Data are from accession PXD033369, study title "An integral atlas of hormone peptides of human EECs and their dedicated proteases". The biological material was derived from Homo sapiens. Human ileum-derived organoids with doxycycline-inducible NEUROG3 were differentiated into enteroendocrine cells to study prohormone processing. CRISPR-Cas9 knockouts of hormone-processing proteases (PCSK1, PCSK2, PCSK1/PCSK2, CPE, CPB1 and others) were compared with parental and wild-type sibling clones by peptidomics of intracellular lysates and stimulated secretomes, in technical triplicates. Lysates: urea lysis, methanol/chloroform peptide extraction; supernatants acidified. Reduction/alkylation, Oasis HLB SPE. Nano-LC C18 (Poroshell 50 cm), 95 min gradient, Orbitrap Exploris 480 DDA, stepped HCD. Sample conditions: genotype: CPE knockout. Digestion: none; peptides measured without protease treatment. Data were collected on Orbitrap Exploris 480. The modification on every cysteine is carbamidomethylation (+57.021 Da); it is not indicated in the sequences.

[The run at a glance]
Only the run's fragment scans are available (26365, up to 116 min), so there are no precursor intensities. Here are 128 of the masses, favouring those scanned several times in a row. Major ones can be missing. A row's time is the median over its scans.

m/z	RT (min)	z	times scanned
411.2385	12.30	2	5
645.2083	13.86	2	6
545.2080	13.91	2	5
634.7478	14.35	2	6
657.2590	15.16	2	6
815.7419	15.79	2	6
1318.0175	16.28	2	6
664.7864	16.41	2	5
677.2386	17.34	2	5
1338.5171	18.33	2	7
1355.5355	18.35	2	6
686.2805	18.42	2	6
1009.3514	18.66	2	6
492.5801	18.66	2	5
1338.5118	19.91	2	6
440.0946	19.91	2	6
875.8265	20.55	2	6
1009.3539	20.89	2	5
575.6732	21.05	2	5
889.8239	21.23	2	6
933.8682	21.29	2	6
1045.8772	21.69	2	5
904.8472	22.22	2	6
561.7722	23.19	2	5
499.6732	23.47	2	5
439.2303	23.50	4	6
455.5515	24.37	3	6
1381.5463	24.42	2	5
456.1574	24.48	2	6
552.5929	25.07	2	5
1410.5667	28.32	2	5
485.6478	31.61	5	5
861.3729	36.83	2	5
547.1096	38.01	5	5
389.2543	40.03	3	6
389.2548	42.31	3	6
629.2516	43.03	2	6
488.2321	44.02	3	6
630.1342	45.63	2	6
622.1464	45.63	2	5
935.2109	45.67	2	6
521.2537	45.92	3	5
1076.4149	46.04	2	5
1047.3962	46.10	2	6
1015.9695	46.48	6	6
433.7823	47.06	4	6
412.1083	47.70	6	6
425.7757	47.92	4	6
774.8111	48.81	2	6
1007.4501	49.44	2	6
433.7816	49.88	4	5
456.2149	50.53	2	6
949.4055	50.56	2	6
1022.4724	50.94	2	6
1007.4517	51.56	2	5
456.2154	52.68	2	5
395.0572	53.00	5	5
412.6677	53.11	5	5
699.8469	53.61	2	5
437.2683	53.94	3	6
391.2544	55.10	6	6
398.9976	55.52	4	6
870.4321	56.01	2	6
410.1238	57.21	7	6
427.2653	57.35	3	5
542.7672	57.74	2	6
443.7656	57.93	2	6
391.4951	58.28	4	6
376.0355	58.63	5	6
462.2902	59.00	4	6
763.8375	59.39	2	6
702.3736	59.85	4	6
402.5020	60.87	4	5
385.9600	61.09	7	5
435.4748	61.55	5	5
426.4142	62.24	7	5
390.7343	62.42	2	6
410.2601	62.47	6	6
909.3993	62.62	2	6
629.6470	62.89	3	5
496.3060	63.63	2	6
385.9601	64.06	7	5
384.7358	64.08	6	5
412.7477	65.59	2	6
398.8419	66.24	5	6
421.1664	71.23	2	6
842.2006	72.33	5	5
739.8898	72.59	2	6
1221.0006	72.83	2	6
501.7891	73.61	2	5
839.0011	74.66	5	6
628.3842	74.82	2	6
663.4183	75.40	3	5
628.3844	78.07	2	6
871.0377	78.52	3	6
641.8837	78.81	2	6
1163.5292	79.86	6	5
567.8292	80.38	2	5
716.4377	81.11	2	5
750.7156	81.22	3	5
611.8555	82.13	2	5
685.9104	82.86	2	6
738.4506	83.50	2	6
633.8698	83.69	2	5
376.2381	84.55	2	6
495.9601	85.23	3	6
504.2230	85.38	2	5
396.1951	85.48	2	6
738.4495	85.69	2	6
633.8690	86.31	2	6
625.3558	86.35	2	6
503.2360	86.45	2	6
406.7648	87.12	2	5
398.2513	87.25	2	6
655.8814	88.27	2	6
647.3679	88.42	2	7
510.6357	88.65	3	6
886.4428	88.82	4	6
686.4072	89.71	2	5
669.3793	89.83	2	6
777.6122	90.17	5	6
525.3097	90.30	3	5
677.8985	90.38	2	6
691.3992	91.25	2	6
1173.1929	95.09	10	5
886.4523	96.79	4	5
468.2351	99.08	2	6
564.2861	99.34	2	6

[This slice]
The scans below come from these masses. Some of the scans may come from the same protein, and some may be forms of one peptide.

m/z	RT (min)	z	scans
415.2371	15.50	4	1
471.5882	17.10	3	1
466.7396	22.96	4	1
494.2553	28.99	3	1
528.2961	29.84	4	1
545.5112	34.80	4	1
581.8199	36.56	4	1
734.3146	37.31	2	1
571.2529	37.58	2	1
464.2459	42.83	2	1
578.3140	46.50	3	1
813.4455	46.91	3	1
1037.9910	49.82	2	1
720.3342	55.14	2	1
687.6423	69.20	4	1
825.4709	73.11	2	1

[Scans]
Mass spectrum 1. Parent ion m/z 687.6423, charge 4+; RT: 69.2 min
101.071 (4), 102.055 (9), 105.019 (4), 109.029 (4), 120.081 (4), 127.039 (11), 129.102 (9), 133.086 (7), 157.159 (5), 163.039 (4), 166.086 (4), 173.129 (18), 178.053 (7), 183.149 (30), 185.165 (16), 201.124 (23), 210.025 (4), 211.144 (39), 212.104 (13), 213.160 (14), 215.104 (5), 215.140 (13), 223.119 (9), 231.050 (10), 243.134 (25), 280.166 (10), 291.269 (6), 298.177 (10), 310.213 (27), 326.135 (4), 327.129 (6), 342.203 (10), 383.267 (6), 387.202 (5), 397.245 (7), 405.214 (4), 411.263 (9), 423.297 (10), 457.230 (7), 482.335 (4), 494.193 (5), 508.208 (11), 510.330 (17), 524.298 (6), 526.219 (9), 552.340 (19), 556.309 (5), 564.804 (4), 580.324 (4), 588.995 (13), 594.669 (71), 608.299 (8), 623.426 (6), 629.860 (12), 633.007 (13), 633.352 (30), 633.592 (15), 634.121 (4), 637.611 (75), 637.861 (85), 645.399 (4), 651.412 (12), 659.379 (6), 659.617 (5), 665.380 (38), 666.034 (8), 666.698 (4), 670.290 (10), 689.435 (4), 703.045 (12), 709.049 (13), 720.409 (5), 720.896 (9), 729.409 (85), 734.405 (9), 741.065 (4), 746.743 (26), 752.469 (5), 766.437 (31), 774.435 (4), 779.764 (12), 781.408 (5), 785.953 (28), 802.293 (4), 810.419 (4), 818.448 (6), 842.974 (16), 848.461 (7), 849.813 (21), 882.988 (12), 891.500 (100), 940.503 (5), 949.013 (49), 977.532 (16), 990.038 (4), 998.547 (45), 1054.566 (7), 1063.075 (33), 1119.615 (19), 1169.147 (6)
First choice: LSPLVLEVDPNIQAVRTQEKEQIK - 99%
Protein: Keratin, type II cytoskeletal 8 (KRT8, P05787) (or a close relative)
Annotation: [(891.500, "y15++"), (729.409, "y12++"), (637.861, "y22++++ iso1"), (637.611, "y22++++"), (594.669, "y15+++"), (949.013, "y16++"), (998.547, "y17++"), (211.144, "int(PL)"), (665.380, "y11++"), (1063.075, "y18++"), (183.149, "int(PL-CO)"), (785.953, "y13++"), (310.213, "int(PLV)"), (746.743, "y19+++"), (243.134, "int(LE)"), (201.124, "b2+"), (849.813, "y22+++"), (552.340, "int(PLVLE)"), (1119.615, "y19++"), (173.129, "a2+"), (510.330, "b5+"), (842.974, "y14++"), (185.165, "int(LV-CO)"), (213.160, "int(LV)"), (212.104, "int(PN)"), (709.049, "y18+++"), (633.007, "y16+++"), (215.140, "int(LE-CO)"), (651.412, "int(PLVLEV)"), (882.988, "y15-NH3++"), (779.764, "y20+++"), (629.860, "y10++"), (342.203, "int(VLE)"), (280.166, "b3-H2O+"), (423.297, "int(PLVL)"), (298.177, "b3+"), (102.055, "immonium E"), (411.263, "b4+"), (129.102, "y1-H2O+"), (720.896, "y12-NH3++"), (666.034, "y17+++"), (1054.566, "y18-NH3++"), (457.230, "int(LEVD)"), (397.245, "int(SPLV)"), (1169.147, "y20++"), (327.129, "int(DPN)"), (383.267, "a4+"), (215.104, "int(VD)"), (940.503, "y16-NH3++"), (720.409, "y12-H2O++"), (580.324, "y9++"), (482.335, "a5+"), (990.038, "y17-NH3++"), (645.399, "y5+"), (101.071, "immonium Q"), (774.435, "y6+")]

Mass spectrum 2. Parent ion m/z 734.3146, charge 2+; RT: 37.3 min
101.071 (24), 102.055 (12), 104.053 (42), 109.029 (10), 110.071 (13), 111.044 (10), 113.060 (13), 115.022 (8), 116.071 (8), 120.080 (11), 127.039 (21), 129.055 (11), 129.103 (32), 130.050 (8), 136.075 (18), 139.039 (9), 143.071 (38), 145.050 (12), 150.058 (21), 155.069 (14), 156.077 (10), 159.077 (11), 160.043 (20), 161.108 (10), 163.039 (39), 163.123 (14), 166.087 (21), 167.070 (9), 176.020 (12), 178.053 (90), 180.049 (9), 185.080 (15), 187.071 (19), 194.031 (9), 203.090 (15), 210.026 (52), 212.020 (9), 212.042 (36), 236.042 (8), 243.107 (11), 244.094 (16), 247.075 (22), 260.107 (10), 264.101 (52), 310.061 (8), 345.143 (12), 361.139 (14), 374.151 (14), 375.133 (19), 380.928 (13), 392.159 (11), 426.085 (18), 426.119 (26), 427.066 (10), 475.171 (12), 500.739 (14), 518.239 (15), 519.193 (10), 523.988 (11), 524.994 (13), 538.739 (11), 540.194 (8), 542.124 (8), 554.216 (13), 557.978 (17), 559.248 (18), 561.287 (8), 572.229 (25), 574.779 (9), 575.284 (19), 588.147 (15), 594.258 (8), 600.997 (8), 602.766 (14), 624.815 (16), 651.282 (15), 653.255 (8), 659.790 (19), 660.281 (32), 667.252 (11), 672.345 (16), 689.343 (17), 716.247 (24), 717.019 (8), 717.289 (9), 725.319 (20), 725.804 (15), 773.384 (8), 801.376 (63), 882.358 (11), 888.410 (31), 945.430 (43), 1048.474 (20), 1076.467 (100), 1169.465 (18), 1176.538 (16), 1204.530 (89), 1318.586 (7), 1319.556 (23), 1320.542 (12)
First choice: GEESRLESGMQNM - 99%
Protein: Keratin, type II cytoskeletal 8 (KRT8, P05787) (or a close relative)
Annotation: [(1076.467, "b10+"), (1204.530, "b11+"), (801.376, "b7+"), (264.101, "y2+"), (945.430, "b9+"), (104.053, "immonium M"), (888.410, "b8+"), (101.071, "immonium Q"), (247.075, "y2-NH3+"), (150.058, "y1+"), (1048.474, "a10+"), (725.319, "p-H2O++"), (187.071, "b2+"), (375.133, "y3-NH3+"), (659.790, "b12++"), (559.248, "b5+"), (1176.538, "a11+"), (725.804, "p-NH3++"), (651.282, "b12-NH3++"), (602.766, "b11++"), (374.151, "y3-H2O+"), (102.055, "immonium E"), (538.739, "b10++"), (392.159, "y3+"), (159.077, "a2+"), (667.252, "y6+"), (594.258, "b11-NH3++"), (773.384, "a7+"), (1318.586, "b12+")]

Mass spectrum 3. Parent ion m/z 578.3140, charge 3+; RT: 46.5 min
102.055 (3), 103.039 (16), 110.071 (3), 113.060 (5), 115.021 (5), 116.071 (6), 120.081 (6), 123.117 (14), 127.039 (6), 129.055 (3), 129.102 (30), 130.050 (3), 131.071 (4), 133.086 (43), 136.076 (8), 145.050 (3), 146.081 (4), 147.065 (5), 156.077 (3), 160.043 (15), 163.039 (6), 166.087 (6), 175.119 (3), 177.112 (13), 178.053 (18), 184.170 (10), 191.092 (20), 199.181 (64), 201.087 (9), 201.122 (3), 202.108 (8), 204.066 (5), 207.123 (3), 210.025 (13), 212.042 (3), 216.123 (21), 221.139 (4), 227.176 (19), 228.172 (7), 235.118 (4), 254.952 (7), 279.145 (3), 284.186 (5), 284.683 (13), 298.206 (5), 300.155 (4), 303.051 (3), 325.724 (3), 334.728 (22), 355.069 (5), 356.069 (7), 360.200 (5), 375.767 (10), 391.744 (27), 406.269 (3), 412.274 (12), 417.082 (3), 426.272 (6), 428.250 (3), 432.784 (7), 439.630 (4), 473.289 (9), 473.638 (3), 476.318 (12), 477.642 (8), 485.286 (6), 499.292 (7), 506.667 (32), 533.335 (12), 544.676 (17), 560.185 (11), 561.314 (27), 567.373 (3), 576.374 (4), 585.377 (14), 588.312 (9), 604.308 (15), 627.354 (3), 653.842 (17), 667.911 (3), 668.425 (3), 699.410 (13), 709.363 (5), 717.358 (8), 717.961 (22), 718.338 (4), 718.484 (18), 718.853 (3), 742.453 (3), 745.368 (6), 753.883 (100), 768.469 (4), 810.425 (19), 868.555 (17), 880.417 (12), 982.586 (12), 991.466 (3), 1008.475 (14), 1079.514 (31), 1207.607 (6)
First choice: IIAEVKAQYEDIANR - 99%
Protein: Keratin, type II cytoskeletal 8 (KRT8, P05787) (or a close relative)
Annotation: [(753.883, "y13++"), (199.181, "a2+"), (1079.514, "y9+"), (227.176, "b2+"), (810.425, "y14++"), (653.842, "y11++"), (604.308, "y10++"), (1008.475, "y8+"), (880.417, "y7+"), (473.289, "y4+"), (588.312, "y5+"), (136.076, "immonium Y"), (717.358, "y6+"), (745.368, "y13-NH3++"), (1207.607, "y10+"), (709.363, "y12-H2O++"), (360.200, "y3+"), (300.155, "int(AEV)"), (102.055, "immonium E"), (175.119, "y1+"), (428.250, "int(AEVK)")]

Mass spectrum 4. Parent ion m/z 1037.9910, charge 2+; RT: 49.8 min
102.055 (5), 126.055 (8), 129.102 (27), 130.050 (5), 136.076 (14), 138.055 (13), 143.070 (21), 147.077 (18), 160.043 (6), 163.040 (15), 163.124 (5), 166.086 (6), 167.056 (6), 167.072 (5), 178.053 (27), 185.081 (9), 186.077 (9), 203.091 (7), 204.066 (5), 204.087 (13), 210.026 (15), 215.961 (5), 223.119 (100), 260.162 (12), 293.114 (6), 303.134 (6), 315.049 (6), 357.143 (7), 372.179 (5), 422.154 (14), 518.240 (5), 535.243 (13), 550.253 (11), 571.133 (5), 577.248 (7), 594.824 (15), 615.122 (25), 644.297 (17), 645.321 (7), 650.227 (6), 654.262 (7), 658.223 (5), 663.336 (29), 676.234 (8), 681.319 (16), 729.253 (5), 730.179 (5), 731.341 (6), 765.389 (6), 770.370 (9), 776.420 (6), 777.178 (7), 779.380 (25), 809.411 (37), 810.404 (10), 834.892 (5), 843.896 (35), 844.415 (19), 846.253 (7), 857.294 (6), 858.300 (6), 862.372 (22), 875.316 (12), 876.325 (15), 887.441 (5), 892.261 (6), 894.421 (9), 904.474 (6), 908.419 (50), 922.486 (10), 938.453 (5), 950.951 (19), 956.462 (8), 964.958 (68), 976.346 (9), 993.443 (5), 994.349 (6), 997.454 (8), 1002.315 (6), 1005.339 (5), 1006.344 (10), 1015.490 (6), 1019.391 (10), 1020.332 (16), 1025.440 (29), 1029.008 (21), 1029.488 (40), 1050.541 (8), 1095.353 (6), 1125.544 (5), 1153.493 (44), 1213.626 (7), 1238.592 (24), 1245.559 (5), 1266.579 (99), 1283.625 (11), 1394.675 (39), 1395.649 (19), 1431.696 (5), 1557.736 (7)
First choice: SRAEAESMYQIKYEELQ - 99%
Protein: Keratin, type II cytoskeletal 8 (KRT8, P05787) (or a close relative)
Annotation: [(1266.579, "b11+"), (964.958, "b16++"), (908.419, "b15++"), (1153.493, "b10+"), (1029.488, "p-NH3++"), (1394.675, "b12+"), (809.411, "y6+"), (843.896, "b14++"), (1025.440, "b9+"), (779.380, "b13++"), (1238.592, "a11+"), (862.372, "b8+"), (147.077, "y1+"), (644.297, "b6+"), (681.319, "y5+"), (136.076, "immonium Y"), (422.154, "int(YEE)"), (535.243, "int(YEEL)"), (260.162, "y2+"), (550.253, "int(KYEE)"), (922.486, "y7+"), (770.370, "b13-H2O++"), (956.462, "b16-NH3++"), (1050.541, "y8+"), (1557.736, "b13+"), (577.248, "b10++"), (1213.626, "y9+"), (904.474, "y7-H2O+"), (731.341, "b7+"), (293.114, "int(YE)"), (130.050, "y1-NH3+"), (1431.696, "y11+"), (372.179, "y3-NH3+"), (834.892, "b14-H2O++"), (518.240, "y4+"), (102.055, "immonium E")]

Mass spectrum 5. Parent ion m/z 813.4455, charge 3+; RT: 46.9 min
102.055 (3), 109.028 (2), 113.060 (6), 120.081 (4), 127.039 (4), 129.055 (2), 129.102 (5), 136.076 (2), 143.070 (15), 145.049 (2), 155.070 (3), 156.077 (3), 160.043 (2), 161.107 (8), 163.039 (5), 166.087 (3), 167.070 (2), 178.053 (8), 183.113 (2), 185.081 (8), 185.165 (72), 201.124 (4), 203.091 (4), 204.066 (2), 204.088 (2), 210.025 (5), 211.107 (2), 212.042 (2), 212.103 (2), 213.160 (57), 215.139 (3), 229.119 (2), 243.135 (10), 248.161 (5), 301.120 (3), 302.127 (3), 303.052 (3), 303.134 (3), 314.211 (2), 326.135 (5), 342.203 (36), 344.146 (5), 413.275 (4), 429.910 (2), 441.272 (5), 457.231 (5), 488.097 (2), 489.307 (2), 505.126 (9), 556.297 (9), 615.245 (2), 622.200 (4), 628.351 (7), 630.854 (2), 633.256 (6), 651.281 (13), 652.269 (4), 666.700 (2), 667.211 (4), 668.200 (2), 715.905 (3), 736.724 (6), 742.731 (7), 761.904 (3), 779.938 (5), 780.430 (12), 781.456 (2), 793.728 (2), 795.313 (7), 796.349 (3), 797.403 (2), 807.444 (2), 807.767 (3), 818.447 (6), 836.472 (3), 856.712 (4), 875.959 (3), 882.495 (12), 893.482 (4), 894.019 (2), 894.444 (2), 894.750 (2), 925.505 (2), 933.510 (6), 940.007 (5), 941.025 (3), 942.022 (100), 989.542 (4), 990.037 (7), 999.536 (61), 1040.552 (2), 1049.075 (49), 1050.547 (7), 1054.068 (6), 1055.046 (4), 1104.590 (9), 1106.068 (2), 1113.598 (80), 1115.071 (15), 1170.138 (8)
First choice: VLEVDPNIQAVRTQEKEQIKT - 99%
Protein: Keratin, type II cytoskeletal 8 (KRT8, P05787) (or a close relative)
Annotation: [(942.022, "y16++"), (1113.598, "y19++"), (185.165, "a2+"), (999.536, "y17++"), (213.160, "b2+"), (1049.075, "y18++"), (342.203, "b3+"), (780.430, "y20+++"), (243.135, "int(LE)"), (556.297, "b5+"), (1104.590, "y9+"), (1170.138, "y20++"), (742.731, "y19+++"), (933.510, "y16-NH3++"), (441.272, "b4+"), (779.938, "y13++"), (248.161, "y2+"), (326.135, "int(EVD-H2O)"), (344.146, "int(EVD)"), (457.231, "int(LEVD)"), (201.124, "int(EV-CO)"), (413.275, "a4+"), (893.482, "y15++"), (215.139, "int(LE-CO)"), (102.055, "y1-H2O+"), (807.767, "p-NH3+++"), (715.905, "y12++"), (836.472, "y14++"), (229.119, "int(EV)"), (212.103, "int(PN)"), (211.107, "int(EV-H2O)"), (314.211, "a3+"), (1040.552, "y18-NH3++"), (807.444, "p-H2O+++"), (630.854, "y10++"), (489.307, "y4+")]

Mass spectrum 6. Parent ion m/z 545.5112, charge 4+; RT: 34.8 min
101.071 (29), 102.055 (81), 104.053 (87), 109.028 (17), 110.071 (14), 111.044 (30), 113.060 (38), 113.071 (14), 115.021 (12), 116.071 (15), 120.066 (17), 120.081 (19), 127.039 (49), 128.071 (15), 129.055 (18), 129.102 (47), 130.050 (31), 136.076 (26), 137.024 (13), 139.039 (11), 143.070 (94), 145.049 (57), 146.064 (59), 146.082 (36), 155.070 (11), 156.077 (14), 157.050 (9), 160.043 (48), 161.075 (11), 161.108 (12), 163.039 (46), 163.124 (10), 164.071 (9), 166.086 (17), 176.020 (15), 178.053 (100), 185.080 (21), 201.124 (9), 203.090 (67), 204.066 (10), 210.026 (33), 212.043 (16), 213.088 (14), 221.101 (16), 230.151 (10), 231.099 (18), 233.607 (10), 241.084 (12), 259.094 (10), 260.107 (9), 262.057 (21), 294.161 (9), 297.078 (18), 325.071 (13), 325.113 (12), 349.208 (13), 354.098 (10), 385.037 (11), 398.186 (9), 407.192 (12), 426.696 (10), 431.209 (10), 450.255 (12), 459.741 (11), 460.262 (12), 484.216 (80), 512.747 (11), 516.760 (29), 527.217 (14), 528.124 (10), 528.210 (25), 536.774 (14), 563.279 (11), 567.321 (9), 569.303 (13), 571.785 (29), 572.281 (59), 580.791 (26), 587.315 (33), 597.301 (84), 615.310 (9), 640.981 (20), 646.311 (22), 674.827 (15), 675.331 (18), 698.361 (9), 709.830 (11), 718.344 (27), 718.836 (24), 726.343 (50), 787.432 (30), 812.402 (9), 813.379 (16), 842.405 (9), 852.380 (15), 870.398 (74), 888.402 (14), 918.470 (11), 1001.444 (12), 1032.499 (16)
First choice: EESRLESGMQNMSIHTKTT - 99%
Protein: Keratin, type II cytoskeletal 8 (KRT8, P05787) (or a close relative)
Annotation: [(104.053, "immonium M"), (597.301, "b5-H2O+"), (102.055, "a1+"), (484.216, "b4-H2O+"), (870.398, "b8-H2O+"), (572.281, "y10-NH3++"), (726.343, "b6-H2O+"), (587.315, "y5+"), (787.432, "y7+"), (101.071, "immonium Q"), (516.760, "y9++"), (571.785, "y10-H2O++"), (718.344, "y13++"), (580.791, "y10++"), (646.311, "y11++"), (640.981, "y17+++"), (231.099, "a2+"), (675.331, "y12++ iso1"), (120.066, "y1+"), (813.379, "b7-H2O+"), (674.827, "y12++"), (110.071, "immonium H"), (888.402, "b8+"), (349.208, "y3+"), (569.303, "y5-H2O+"), (1001.444, "b9-H2O+"), (407.192, "b7-H2O++"), (450.255, "y4+"), (241.084, "b2-H2O+"), (918.470, "y8+"), (709.830, "y13-NH3++"), (459.741, "y8++"), (431.209, "y11+++"), (230.151, "int(TK)"), (259.094, "b2+"), (201.124, "int(SI)"), (294.161, "y5++"), (615.310, "b5+"), (260.107, "int(MQ)")]

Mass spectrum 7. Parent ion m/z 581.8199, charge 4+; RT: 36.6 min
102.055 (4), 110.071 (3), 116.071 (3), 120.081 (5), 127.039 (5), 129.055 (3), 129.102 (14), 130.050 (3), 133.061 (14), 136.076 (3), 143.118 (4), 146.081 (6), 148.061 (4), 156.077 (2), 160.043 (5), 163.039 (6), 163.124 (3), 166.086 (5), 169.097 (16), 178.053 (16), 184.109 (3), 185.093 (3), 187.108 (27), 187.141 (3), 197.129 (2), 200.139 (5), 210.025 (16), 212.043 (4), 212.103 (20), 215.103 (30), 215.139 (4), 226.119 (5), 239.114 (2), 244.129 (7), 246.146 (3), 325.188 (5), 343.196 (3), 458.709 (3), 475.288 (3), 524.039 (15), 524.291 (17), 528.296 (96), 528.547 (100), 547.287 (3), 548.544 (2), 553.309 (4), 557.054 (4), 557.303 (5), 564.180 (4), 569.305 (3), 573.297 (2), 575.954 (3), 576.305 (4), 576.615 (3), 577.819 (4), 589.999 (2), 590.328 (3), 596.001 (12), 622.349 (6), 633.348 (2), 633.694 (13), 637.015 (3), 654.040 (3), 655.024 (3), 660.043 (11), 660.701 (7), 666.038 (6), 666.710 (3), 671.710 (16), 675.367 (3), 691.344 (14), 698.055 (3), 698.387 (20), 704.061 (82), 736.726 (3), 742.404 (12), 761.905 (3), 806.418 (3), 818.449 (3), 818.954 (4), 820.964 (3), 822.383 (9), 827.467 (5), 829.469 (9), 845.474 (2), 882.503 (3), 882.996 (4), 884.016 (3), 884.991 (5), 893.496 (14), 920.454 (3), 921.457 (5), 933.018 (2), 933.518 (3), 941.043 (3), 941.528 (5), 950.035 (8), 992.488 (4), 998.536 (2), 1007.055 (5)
First choice: VDPNIQAVRTQEKEQIKTLN - 99%
Protein: Keratin, type II cytoskeletal 8 (KRT8, P05787) (or a close relative)
Annotation: [(528.547, "y18++++ iso1"), (528.296, "y18++++"), (704.061, "y18+++"), (215.103, "b2+"), (187.108, "a2+"), (671.710, "y17+++"), (893.496, "y15++"), (133.061, "y1+"), (633.694, "y16+++"), (742.404, "y19+++"), (596.001, "y15+++"), (829.469, "y14++"), (950.035, "y16++"), (884.991, "y15-NH3++"), (941.528, "y16-NH3++"), (325.188, "int(PNI)"), (557.303, "y19++++ iso1"), (1007.055, "y17++"), (827.467, "y7-H2O+"), (553.309, "y14+++"), (557.054, "y19++++"), (102.055, "immonium E"), (246.146, "y2+"), (941.043, "y16-H2O++"), (475.288, "y4+"), (998.536, "y17-NH3++"), (845.474, "y7+")]

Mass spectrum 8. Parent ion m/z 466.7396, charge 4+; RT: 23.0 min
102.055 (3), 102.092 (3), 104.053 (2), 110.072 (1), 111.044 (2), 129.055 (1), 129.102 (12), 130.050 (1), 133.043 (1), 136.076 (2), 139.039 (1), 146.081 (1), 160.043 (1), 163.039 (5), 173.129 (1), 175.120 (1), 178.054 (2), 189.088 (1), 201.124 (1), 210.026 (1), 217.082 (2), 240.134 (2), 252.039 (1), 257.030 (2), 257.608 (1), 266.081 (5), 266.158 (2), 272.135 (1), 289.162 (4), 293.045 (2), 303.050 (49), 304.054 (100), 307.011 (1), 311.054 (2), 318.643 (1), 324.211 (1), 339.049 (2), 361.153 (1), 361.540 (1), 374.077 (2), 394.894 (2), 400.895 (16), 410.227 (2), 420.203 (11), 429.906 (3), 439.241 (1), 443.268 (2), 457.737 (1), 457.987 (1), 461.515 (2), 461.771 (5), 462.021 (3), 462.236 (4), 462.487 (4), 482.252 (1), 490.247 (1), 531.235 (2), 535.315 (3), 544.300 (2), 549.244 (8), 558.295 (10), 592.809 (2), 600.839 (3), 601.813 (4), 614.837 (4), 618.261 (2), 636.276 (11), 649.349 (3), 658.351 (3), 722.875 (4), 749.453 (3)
First choice: DDLRRTKTEISEMNR - 90%
Protein: Keratin, type II cytoskeletal 8 (KRT8, P05787) (or a close relative)
Annotation: [(636.276, "y5+"), (420.203, "y3+"), (558.295, "b9++"), (549.244, "y4+"), (289.162, "y2+"), (462.236, "p-H2O++++"), (614.837, "b10++"), (722.875, "b12++"), (462.487, "p-NH3++++"), (102.055, "immonium E"), (649.349, "b11-H2O++"), (658.351, "b11++"), (410.227, "b10+++"), (104.053, "immonium M"), (531.235, "y4-H2O+"), (175.120, "y1+"), (482.252, "b12+++"), (439.241, "b11+++"), (272.135, "y2-NH3+"), (318.643, "y5++")]

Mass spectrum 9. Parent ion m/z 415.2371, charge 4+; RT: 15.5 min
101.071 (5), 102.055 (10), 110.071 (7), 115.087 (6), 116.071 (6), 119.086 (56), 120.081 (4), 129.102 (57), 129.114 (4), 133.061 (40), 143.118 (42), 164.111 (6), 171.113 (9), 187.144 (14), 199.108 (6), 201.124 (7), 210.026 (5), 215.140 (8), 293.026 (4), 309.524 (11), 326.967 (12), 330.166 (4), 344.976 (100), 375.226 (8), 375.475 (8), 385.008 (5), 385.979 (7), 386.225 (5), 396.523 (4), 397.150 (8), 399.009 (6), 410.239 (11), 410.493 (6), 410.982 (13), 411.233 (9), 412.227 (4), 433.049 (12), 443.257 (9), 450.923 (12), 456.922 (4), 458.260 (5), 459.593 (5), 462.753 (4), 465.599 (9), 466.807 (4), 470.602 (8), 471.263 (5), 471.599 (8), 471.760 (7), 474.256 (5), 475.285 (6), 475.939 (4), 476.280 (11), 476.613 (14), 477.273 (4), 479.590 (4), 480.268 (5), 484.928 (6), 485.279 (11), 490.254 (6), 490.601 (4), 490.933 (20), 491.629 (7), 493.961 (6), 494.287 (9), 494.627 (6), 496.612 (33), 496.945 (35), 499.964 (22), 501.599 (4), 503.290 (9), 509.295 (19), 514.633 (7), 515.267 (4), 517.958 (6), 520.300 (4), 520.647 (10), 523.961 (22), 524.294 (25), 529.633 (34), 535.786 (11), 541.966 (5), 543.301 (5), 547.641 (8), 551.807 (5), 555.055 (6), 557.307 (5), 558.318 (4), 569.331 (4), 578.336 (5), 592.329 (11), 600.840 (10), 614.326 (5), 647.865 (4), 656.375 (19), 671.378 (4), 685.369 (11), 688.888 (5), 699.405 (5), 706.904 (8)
First choice: AVRTQEKEQIKTLN - 99%
Protein: Keratin, type II cytoskeletal 8 (KRT8, P05787) (or a close relative)
Annotation: [(143.118, "a2+"), (133.061, "y1+"), (496.945, "y12+++ iso1"), (529.633, "y13+++"), (496.612, "y12+++"), (509.295, "b13+++"), (656.375, "b11++"), (410.982, "p-NH3++++"), (592.329, "b10++"), (685.369, "b6+"), (535.786, "b9++"), (102.055, "immonium E"), (171.113, "b2+"), (411.233, "b4-NH3+"), (706.904, "b12++"), (471.599, "b12+++"), (471.760, "b8++"), (475.285, "y4+"), (164.111, "b3++"), (458.260, "y4-NH3+"), (543.301, "y9-NH3++"), (551.807, "y9++"), (101.071, "immonium Q"), (699.405, "y6-NH3+"), (647.865, "b11-NH3++"), (129.114, "immonium R"), (462.753, "b8-H2O++"), (330.166, "y3-NH3+")]

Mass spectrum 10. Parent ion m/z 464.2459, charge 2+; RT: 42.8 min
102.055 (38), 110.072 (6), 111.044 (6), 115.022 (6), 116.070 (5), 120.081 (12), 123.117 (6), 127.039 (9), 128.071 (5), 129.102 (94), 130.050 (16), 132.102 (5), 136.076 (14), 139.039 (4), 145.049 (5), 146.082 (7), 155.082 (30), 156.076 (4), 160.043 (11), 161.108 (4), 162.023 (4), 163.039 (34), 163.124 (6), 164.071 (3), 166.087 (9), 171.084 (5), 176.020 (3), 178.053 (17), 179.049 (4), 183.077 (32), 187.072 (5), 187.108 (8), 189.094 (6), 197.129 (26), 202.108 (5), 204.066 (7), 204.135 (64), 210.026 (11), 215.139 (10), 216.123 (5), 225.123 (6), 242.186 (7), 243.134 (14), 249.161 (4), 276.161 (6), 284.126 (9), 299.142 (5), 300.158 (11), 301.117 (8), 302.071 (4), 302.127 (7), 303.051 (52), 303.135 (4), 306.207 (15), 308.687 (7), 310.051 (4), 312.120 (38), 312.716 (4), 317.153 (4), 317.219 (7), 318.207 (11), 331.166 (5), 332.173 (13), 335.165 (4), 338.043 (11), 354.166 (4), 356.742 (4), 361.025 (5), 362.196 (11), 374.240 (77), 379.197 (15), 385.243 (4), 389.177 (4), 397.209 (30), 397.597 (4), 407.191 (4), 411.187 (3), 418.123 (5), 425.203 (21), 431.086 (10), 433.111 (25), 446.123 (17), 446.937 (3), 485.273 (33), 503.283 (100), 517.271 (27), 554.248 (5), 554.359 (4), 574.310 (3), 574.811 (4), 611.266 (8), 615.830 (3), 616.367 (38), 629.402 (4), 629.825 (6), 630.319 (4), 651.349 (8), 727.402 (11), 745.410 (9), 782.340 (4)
First choice: (-17.03)-QAEIEGLKG - 99%
Protein: Keratin, type II cytoskeletal 8 (KRT8, P05787) (or a close relative)
Annotation: [(503.283, "y5+"), (374.240, "y4+"), (204.135, "y2+"), (616.367, "y6+"), (312.120, "b3+"), (102.055, "immonium E"), (485.273, "y5-H2O+"), (183.077, "b2+"), (397.209, "a4+"), (155.082, "a2+"), (425.203, "b4+"), (300.158, "int(IEG)"), (727.402, "y7-H2O+"), (284.126, "a3+"), (745.410, "y7+"), (611.266, "b6+"), (187.108, "y2-NH3+"), (317.219, "y3+"), (308.687, "y6++"), (554.248, "b5+"), (407.191, "b4-H2O+")]

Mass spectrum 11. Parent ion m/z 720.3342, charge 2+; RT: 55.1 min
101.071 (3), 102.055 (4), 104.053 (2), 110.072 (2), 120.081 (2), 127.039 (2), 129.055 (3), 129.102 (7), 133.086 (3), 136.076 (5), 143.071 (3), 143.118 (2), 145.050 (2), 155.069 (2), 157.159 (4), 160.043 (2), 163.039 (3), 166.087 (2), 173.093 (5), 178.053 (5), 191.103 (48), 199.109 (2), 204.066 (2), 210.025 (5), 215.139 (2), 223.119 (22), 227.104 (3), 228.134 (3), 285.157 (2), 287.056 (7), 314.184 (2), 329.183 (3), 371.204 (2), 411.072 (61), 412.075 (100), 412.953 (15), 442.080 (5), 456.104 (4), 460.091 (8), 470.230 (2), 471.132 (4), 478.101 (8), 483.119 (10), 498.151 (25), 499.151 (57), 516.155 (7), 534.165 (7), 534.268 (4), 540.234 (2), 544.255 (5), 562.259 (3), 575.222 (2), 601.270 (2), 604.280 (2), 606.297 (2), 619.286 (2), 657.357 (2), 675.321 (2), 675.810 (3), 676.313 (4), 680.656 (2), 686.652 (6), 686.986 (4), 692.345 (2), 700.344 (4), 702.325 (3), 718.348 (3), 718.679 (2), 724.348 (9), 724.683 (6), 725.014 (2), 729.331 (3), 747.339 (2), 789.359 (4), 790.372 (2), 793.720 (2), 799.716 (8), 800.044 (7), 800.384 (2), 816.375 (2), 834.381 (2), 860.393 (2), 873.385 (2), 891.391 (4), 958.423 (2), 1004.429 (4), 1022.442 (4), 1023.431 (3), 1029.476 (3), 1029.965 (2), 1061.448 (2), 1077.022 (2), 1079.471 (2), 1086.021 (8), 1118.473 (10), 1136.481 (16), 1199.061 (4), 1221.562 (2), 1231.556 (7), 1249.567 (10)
First choice: GGLGGGYGGASGMGGITA - 99%
Protein: Keratin, type II cytoskeletal 8 (KRT8, P05787) (or a close relative)
Annotation: [(191.103, "y2+"), (1136.481, "b15+"), (1249.567, "b16+"), (1118.473, "b15-H2O+"), (1231.556, "b16-H2O+"), (173.093, "y2-H2O+"), (544.255, "b7-H2O+"), (136.076, "immonium Y"), (1022.442, "b13+"), (891.391, "b12+"), (534.268, "a7+"), (1004.429, "b13-H2O+"), (676.313, "b9+"), (562.259, "b7+"), (228.134, "b3+"), (729.331, "b10-H2O+"), (329.183, "int(GGIT)"), (104.053, "immonium M"), (1079.471, "b14+"), (601.270, "b8-H2O+"), (747.339, "b10+"), (834.381, "b11+"), (285.157, "b4+"), (816.375, "b11-H2O+"), (619.286, "b8+"), (1061.448, "b14-H2O+"), (675.321, "y8-H2O+"), (873.385, "b12-H2O+"), (860.393, "y11-H2O+"), (606.297, "y7+")]

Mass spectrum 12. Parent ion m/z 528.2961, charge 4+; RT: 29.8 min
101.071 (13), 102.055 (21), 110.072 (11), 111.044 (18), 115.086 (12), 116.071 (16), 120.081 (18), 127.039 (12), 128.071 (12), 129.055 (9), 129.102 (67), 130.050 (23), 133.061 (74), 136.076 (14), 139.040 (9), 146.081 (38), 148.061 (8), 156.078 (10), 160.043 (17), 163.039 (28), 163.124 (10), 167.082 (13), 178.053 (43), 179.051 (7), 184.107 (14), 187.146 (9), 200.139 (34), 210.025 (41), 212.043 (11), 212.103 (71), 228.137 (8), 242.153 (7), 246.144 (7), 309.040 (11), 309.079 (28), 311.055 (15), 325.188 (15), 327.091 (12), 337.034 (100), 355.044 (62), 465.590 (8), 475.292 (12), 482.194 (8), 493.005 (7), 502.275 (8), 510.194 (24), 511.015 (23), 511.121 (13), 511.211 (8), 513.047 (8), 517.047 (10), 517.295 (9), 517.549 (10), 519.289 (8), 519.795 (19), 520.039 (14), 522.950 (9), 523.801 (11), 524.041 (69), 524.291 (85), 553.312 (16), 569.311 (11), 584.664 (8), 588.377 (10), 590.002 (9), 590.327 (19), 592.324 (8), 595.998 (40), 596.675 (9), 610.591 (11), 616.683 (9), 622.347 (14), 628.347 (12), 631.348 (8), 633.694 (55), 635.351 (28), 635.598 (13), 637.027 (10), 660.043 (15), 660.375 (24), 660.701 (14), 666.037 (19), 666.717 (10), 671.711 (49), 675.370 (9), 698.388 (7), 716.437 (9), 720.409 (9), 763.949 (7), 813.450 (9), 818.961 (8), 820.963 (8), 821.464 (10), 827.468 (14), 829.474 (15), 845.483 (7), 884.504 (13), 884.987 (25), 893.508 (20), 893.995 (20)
Against scan 7, the neutral mass is about 214.10 Da lighter. The peaks in common include scan 7's y4+, y7+, y14++, y14+++, y15++, y15+++, y16+++ and y17+++.
First choice: PNIQAVRTQEKEQIKTLN - 99%
Protein: Keratin, type II cytoskeletal 8 (KRT8, P05787) (or a close relative)
Annotation: [(524.291, "b5+"), (133.061, "y1+"), (212.103, "b2+"), (524.041, "p-NH3++++"), (633.694, "y16+++"), (671.711, "y17+++"), (595.998, "y15+++"), (884.987, "y15-NH3++"), (660.375, "b17+++ iso1"), (102.055, "immonium E"), (893.508, "y15++"), (553.312, "y14+++"), (660.043, "b17+++"), (829.474, "y14++"), (325.188, "b3+"), (622.347, "b16+++"), (827.468, "y7-H2O+"), (184.107, "a2+"), (884.504, "y15-H2O++"), (101.071, "immonium Q"), (475.292, "y4+"), (569.311, "b10++"), (523.801, "p-H2O++++"), (588.377, "y5+"), (821.464, "y14-NH3++ iso1"), (716.437, "y6+"), (820.963, "y14-NH3++"), (465.590, "b12+++"), (228.137, "y2-H2O+"), (246.144, "y2+"), (845.483, "y7+")]

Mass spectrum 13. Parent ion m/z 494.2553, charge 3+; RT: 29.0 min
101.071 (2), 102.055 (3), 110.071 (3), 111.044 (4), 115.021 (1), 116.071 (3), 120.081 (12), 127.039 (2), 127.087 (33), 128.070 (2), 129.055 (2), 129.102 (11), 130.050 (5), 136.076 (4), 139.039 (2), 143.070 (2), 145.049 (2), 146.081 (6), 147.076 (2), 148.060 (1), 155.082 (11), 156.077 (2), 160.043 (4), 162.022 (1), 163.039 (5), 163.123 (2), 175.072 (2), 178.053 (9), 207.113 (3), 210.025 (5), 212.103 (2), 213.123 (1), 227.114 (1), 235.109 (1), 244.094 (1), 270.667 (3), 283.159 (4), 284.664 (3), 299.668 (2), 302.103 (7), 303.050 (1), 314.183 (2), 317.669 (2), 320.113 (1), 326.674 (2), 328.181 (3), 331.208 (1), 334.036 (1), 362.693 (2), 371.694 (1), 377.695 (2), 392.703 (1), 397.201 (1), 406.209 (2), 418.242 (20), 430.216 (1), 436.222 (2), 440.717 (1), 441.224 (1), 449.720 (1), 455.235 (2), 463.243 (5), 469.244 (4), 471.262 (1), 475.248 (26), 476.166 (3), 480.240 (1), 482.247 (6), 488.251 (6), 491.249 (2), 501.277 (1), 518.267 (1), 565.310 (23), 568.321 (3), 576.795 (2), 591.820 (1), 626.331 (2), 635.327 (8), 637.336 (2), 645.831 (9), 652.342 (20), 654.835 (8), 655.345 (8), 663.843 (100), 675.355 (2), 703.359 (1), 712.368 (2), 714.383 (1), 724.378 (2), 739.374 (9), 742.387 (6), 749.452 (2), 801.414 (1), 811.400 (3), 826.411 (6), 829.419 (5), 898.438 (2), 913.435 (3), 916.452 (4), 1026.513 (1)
First choice: GPGSRISSSSFSRVG - 99%
Protein: Keratin, type II cytoskeletal 8 (KRT8, P05787) (or a close relative)
Annotation: [(663.843, "y13++"), (127.087, "a2+"), (475.248, "y14+++"), (565.310, "y5+"), (652.342, "y6+"), (418.242, "y4+"), (120.081, "immonium F"), (155.082, "b2+"), (739.374, "y7+"), (635.327, "y12++"), (655.345, "b7+"), (654.835, "y13-H2O++"), (742.387, "b8+"), (488.251, "p-H2O+++"), (826.411, "y8+"), (829.419, "b9+"), (916.452, "b10+"), (283.159, "y5++"), (568.321, "b6+"), (207.113, "int(SF-CO)"), (284.664, "b6++"), (913.435, "y9+"), (811.400, "b9-H2O+"), (328.181, "b7++"), (406.209, "b9-H2O++"), (147.076, "int(SS-CO)"), (712.368, "y14++"), (175.072, "int(SS)"), (362.693, "b8-H2O++"), (314.183, "y3-NH3+"), (317.669, "y6-H2O++"), (637.336, "b7-H2O+"), (898.438, "b10-H2O+"), (455.235, "b5+"), (724.378, "b8-H2O+"), (626.331, "y12-H2O++"), (326.674, "y6++"), (212.103, "b3+"), (331.208, "y3+"), (703.359, "b14++"), (235.109, "int(SF)"), (449.720, "b10-H2O++"), (1026.513, "y10+"), (371.694, "b8++"), (591.820, "y11++")]

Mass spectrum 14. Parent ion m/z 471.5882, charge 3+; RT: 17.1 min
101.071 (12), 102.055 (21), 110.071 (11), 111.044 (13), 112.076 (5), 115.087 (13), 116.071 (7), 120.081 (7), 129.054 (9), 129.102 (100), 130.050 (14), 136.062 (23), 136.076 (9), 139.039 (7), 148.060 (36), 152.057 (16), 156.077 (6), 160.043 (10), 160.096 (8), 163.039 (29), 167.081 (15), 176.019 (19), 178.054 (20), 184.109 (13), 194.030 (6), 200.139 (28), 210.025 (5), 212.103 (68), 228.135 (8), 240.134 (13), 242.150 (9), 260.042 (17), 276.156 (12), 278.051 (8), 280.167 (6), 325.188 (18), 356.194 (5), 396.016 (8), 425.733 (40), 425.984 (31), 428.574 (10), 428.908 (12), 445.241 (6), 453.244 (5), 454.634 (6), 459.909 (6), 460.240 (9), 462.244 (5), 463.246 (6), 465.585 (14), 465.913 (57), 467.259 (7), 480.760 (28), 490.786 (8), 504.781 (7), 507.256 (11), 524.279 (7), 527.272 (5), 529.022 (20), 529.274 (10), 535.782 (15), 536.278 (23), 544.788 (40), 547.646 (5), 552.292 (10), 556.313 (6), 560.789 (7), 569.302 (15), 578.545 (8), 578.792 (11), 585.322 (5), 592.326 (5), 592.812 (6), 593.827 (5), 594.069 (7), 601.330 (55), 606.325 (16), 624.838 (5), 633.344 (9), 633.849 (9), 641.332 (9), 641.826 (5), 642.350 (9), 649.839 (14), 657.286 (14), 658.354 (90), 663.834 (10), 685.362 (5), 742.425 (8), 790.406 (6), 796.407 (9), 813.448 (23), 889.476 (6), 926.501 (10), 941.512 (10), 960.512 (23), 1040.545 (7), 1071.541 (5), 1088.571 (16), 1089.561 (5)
Compared with scan 12, this peptide measures about 697.41 Da lighter. Shared peaks include that scan's b2+, b3+, b5+ and b10++. Moved by the same mass, divided by the ion's charge: that scan's y14++ to 480.760 (y8++ here).
First choice: PNIQAVRTQEKE - 99%
Protein: Keratin, type II cytoskeletal 8 (KRT8, P05787) (or a close relative)
Annotation: [(658.354, "y11++"), (212.103, "b2+"), (465.913, "p-NH3+++"), (601.330, "y10++"), (544.788, "y9++"), (148.060, "y1+"), (200.139, "int(NI-CO)"), (480.760, "y8++"), (536.278, "y9-NH3++"), (960.512, "y8+"), (102.055, "immonium E"), (325.188, "b3+"), (606.325, "b6-NH3+"), (1088.571, "y9+"), (535.782, "y9-H2O++"), (569.302, "b10++"), (130.050, "y1-H2O+"), (465.585, "p-H2O+++"), (649.839, "y11-NH3++"), (184.109, "a2+"), (276.156, "y2+"), (101.071, "immonium Q"), (507.256, "b5-NH3+"), (242.150, "int(IQ)"), (228.135, "int(NI)"), (560.789, "b10-NH3++"), (504.781, "b9++"), (524.279, "b5+"), (790.406, "y6+"), (592.812, "y10-NH3++"), (889.476, "y7+"), (445.241, "y7++"), (356.194, "int(NIQ)"), (592.326, "y10-H2O++"), (624.838, "b11-NH3++"), (1071.541, "y9-NH3+"), (453.244, "b4+")]

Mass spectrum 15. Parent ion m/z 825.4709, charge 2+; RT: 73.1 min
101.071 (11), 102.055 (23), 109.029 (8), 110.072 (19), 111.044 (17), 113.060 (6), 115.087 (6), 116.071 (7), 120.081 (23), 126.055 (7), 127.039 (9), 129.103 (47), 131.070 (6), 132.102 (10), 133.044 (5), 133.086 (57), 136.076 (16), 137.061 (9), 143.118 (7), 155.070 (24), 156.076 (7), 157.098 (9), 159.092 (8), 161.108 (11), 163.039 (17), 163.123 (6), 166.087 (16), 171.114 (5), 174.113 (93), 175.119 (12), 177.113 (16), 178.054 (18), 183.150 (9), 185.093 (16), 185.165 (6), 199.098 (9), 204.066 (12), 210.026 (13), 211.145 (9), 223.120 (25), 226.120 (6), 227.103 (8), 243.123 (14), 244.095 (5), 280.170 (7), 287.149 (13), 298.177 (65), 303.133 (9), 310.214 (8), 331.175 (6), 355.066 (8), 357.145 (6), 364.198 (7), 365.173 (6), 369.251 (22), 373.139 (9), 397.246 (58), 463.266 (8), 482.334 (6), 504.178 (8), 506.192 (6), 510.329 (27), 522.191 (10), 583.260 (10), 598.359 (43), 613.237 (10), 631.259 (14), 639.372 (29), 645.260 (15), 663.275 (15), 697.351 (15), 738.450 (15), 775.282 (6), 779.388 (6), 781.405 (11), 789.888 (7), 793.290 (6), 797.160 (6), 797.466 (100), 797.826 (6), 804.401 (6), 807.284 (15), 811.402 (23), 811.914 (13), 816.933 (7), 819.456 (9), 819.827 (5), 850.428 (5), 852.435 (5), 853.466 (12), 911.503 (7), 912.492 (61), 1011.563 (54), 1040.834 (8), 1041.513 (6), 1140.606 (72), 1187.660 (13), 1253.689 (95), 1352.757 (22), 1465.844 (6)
First choice: SPLVLEVDPNIQAVR - 99%
Protein: Keratin, type II cytoskeletal 8 (KRT8, P05787) (or a close relative)
Annotation: [(797.466, "y7+"), (1253.689, "y11+"), (1140.606, "y10+"), (298.177, "b3+"), (912.492, "y8+"), (397.246, "b4+"), (1011.563, "y9+"), (639.372, "b6+"), (510.329, "b5+"), (102.055, "immonium E"), (1352.757, "y12+"), (369.251, "a4+"), (185.093, "b2+"), (853.466, "b8+"), (175.119, "y1+"), (101.071, "immonium Q"), (157.098, "a2+"), (310.214, "int(PLV)"), (280.170, "b3-H2O+"), (482.334, "a5+"), (1465.844, "y13+")]

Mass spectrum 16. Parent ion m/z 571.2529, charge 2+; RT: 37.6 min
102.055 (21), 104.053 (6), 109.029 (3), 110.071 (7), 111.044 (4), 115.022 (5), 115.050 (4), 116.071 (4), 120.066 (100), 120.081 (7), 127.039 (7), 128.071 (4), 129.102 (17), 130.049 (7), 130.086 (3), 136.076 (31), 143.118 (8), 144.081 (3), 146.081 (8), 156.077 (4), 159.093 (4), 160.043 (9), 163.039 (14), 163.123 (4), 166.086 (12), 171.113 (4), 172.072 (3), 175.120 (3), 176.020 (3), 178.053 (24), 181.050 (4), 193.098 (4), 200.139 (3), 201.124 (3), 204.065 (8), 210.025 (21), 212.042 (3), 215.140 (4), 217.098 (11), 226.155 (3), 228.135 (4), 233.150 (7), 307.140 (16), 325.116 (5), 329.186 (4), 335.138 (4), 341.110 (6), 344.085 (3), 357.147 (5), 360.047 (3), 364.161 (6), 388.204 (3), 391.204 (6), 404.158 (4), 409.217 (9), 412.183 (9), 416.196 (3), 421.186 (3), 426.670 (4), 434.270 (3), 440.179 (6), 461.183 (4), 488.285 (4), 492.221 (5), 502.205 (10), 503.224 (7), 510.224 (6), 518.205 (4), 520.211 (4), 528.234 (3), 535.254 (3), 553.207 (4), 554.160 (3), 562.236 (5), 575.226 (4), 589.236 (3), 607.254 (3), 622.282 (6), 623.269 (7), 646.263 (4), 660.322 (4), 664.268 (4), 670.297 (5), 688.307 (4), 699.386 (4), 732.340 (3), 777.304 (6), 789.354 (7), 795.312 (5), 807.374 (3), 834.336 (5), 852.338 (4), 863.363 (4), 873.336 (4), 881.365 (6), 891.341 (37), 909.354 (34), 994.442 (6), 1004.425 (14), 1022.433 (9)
First choice: GGGYGGASGMGGIT - 99%
Protein: Keratin, type II cytoskeletal 8 (KRT8, P05787) (or a close relative)
Annotation: [(120.066, "y1+"), (891.341, "b12-H2O+"), (909.354, "b12+"), (136.076, "immonium Y"), (102.055, "y1-H2O+"), (307.140, "a4+"), (1004.425, "b13-H2O+"), (502.205, "b7-H2O+"), (1022.433, "b13+"), (143.118, "int(GI-CO)"), (789.354, "y10-H2O+"), (233.150, "y2+"), (994.442, "a13+"), (622.282, "y7+"), (777.304, "b10-H2O+"), (104.053, "immonium M"), (795.312, "b10+"), (492.221, "a7+"), (646.263, "b9-H2O+"), (852.338, "b11+"), (228.135, "int(GGI)"), (335.138, "b4+"), (520.211, "b7+"), (664.268, "b9+"), (171.113, "int(GI)"), (215.140, "y2-H2O+"), (329.186, "y4-H2O+"), (115.050, "b2+"), (535.254, "y6+"), (807.374, "y10+"), (172.072, "b3+"), (607.254, "b8+"), (732.340, "y9-H2O+"), (589.236, "b8-H2O+")]

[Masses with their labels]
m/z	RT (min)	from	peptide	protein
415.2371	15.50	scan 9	AVRTQEKEQIKTLN	KRT8 (or a close relative)
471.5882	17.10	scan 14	PNIQAVRTQEKE	KRT8 (or a close relative)
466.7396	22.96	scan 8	DDLRRTKTEISEMNR	KRT8 (or a close relative)
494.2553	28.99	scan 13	GPGSRISSSSFSRVG	KRT8 (or a close relative)
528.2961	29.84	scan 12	PNIQAVRTQEKEQIKTLN	KRT8 (or a close relative)
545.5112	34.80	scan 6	EESRLESGMQNMSIHTKTT	KRT8 (or a close relative)
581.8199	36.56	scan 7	VDPNIQAVRTQEKEQIKTLN	KRT8 (or a close relative)
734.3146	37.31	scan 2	GEESRLESGMQNM	KRT8 (or a close relative)
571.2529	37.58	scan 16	GGGYGGASGMGGIT	KRT8 (or a close relative)
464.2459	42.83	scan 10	(-17.03)-QAEIEGLKG	KRT8 (or a close relative)
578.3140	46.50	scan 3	IIAEVKAQYEDIANR	KRT8 (or a close relative)
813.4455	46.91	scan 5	VLEVDPNIQAVRTQEKEQIKT	KRT8 (or a close relative)
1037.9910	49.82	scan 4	SRAEAESMYQIKYEELQ	KRT8 (or a close relative)
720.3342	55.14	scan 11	GGLGGGYGGASGMGGITA	KRT8 (or a close relative)
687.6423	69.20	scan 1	LSPLVLEVDPNIQAVRTQEKEQIK	KRT8 (or a close relative)
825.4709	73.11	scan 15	SPLVLEVDPNIQAVR	KRT8 (or a close relative)

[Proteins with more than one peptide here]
- Scans 1, 2, 3, 4, 5, 6, 7, 8, 9, 10, 11, 12, 13, 14, 15 and 16: 16 peptides of Keratin, type II cytoskeletal 8 (KRT8, P05787). These scans cover residues 28-42, 48-65, 73-99, 259-290, 298-312, 318-326 and 397-416 of its 483 residues. 1 of the peptides could also come from a close relative.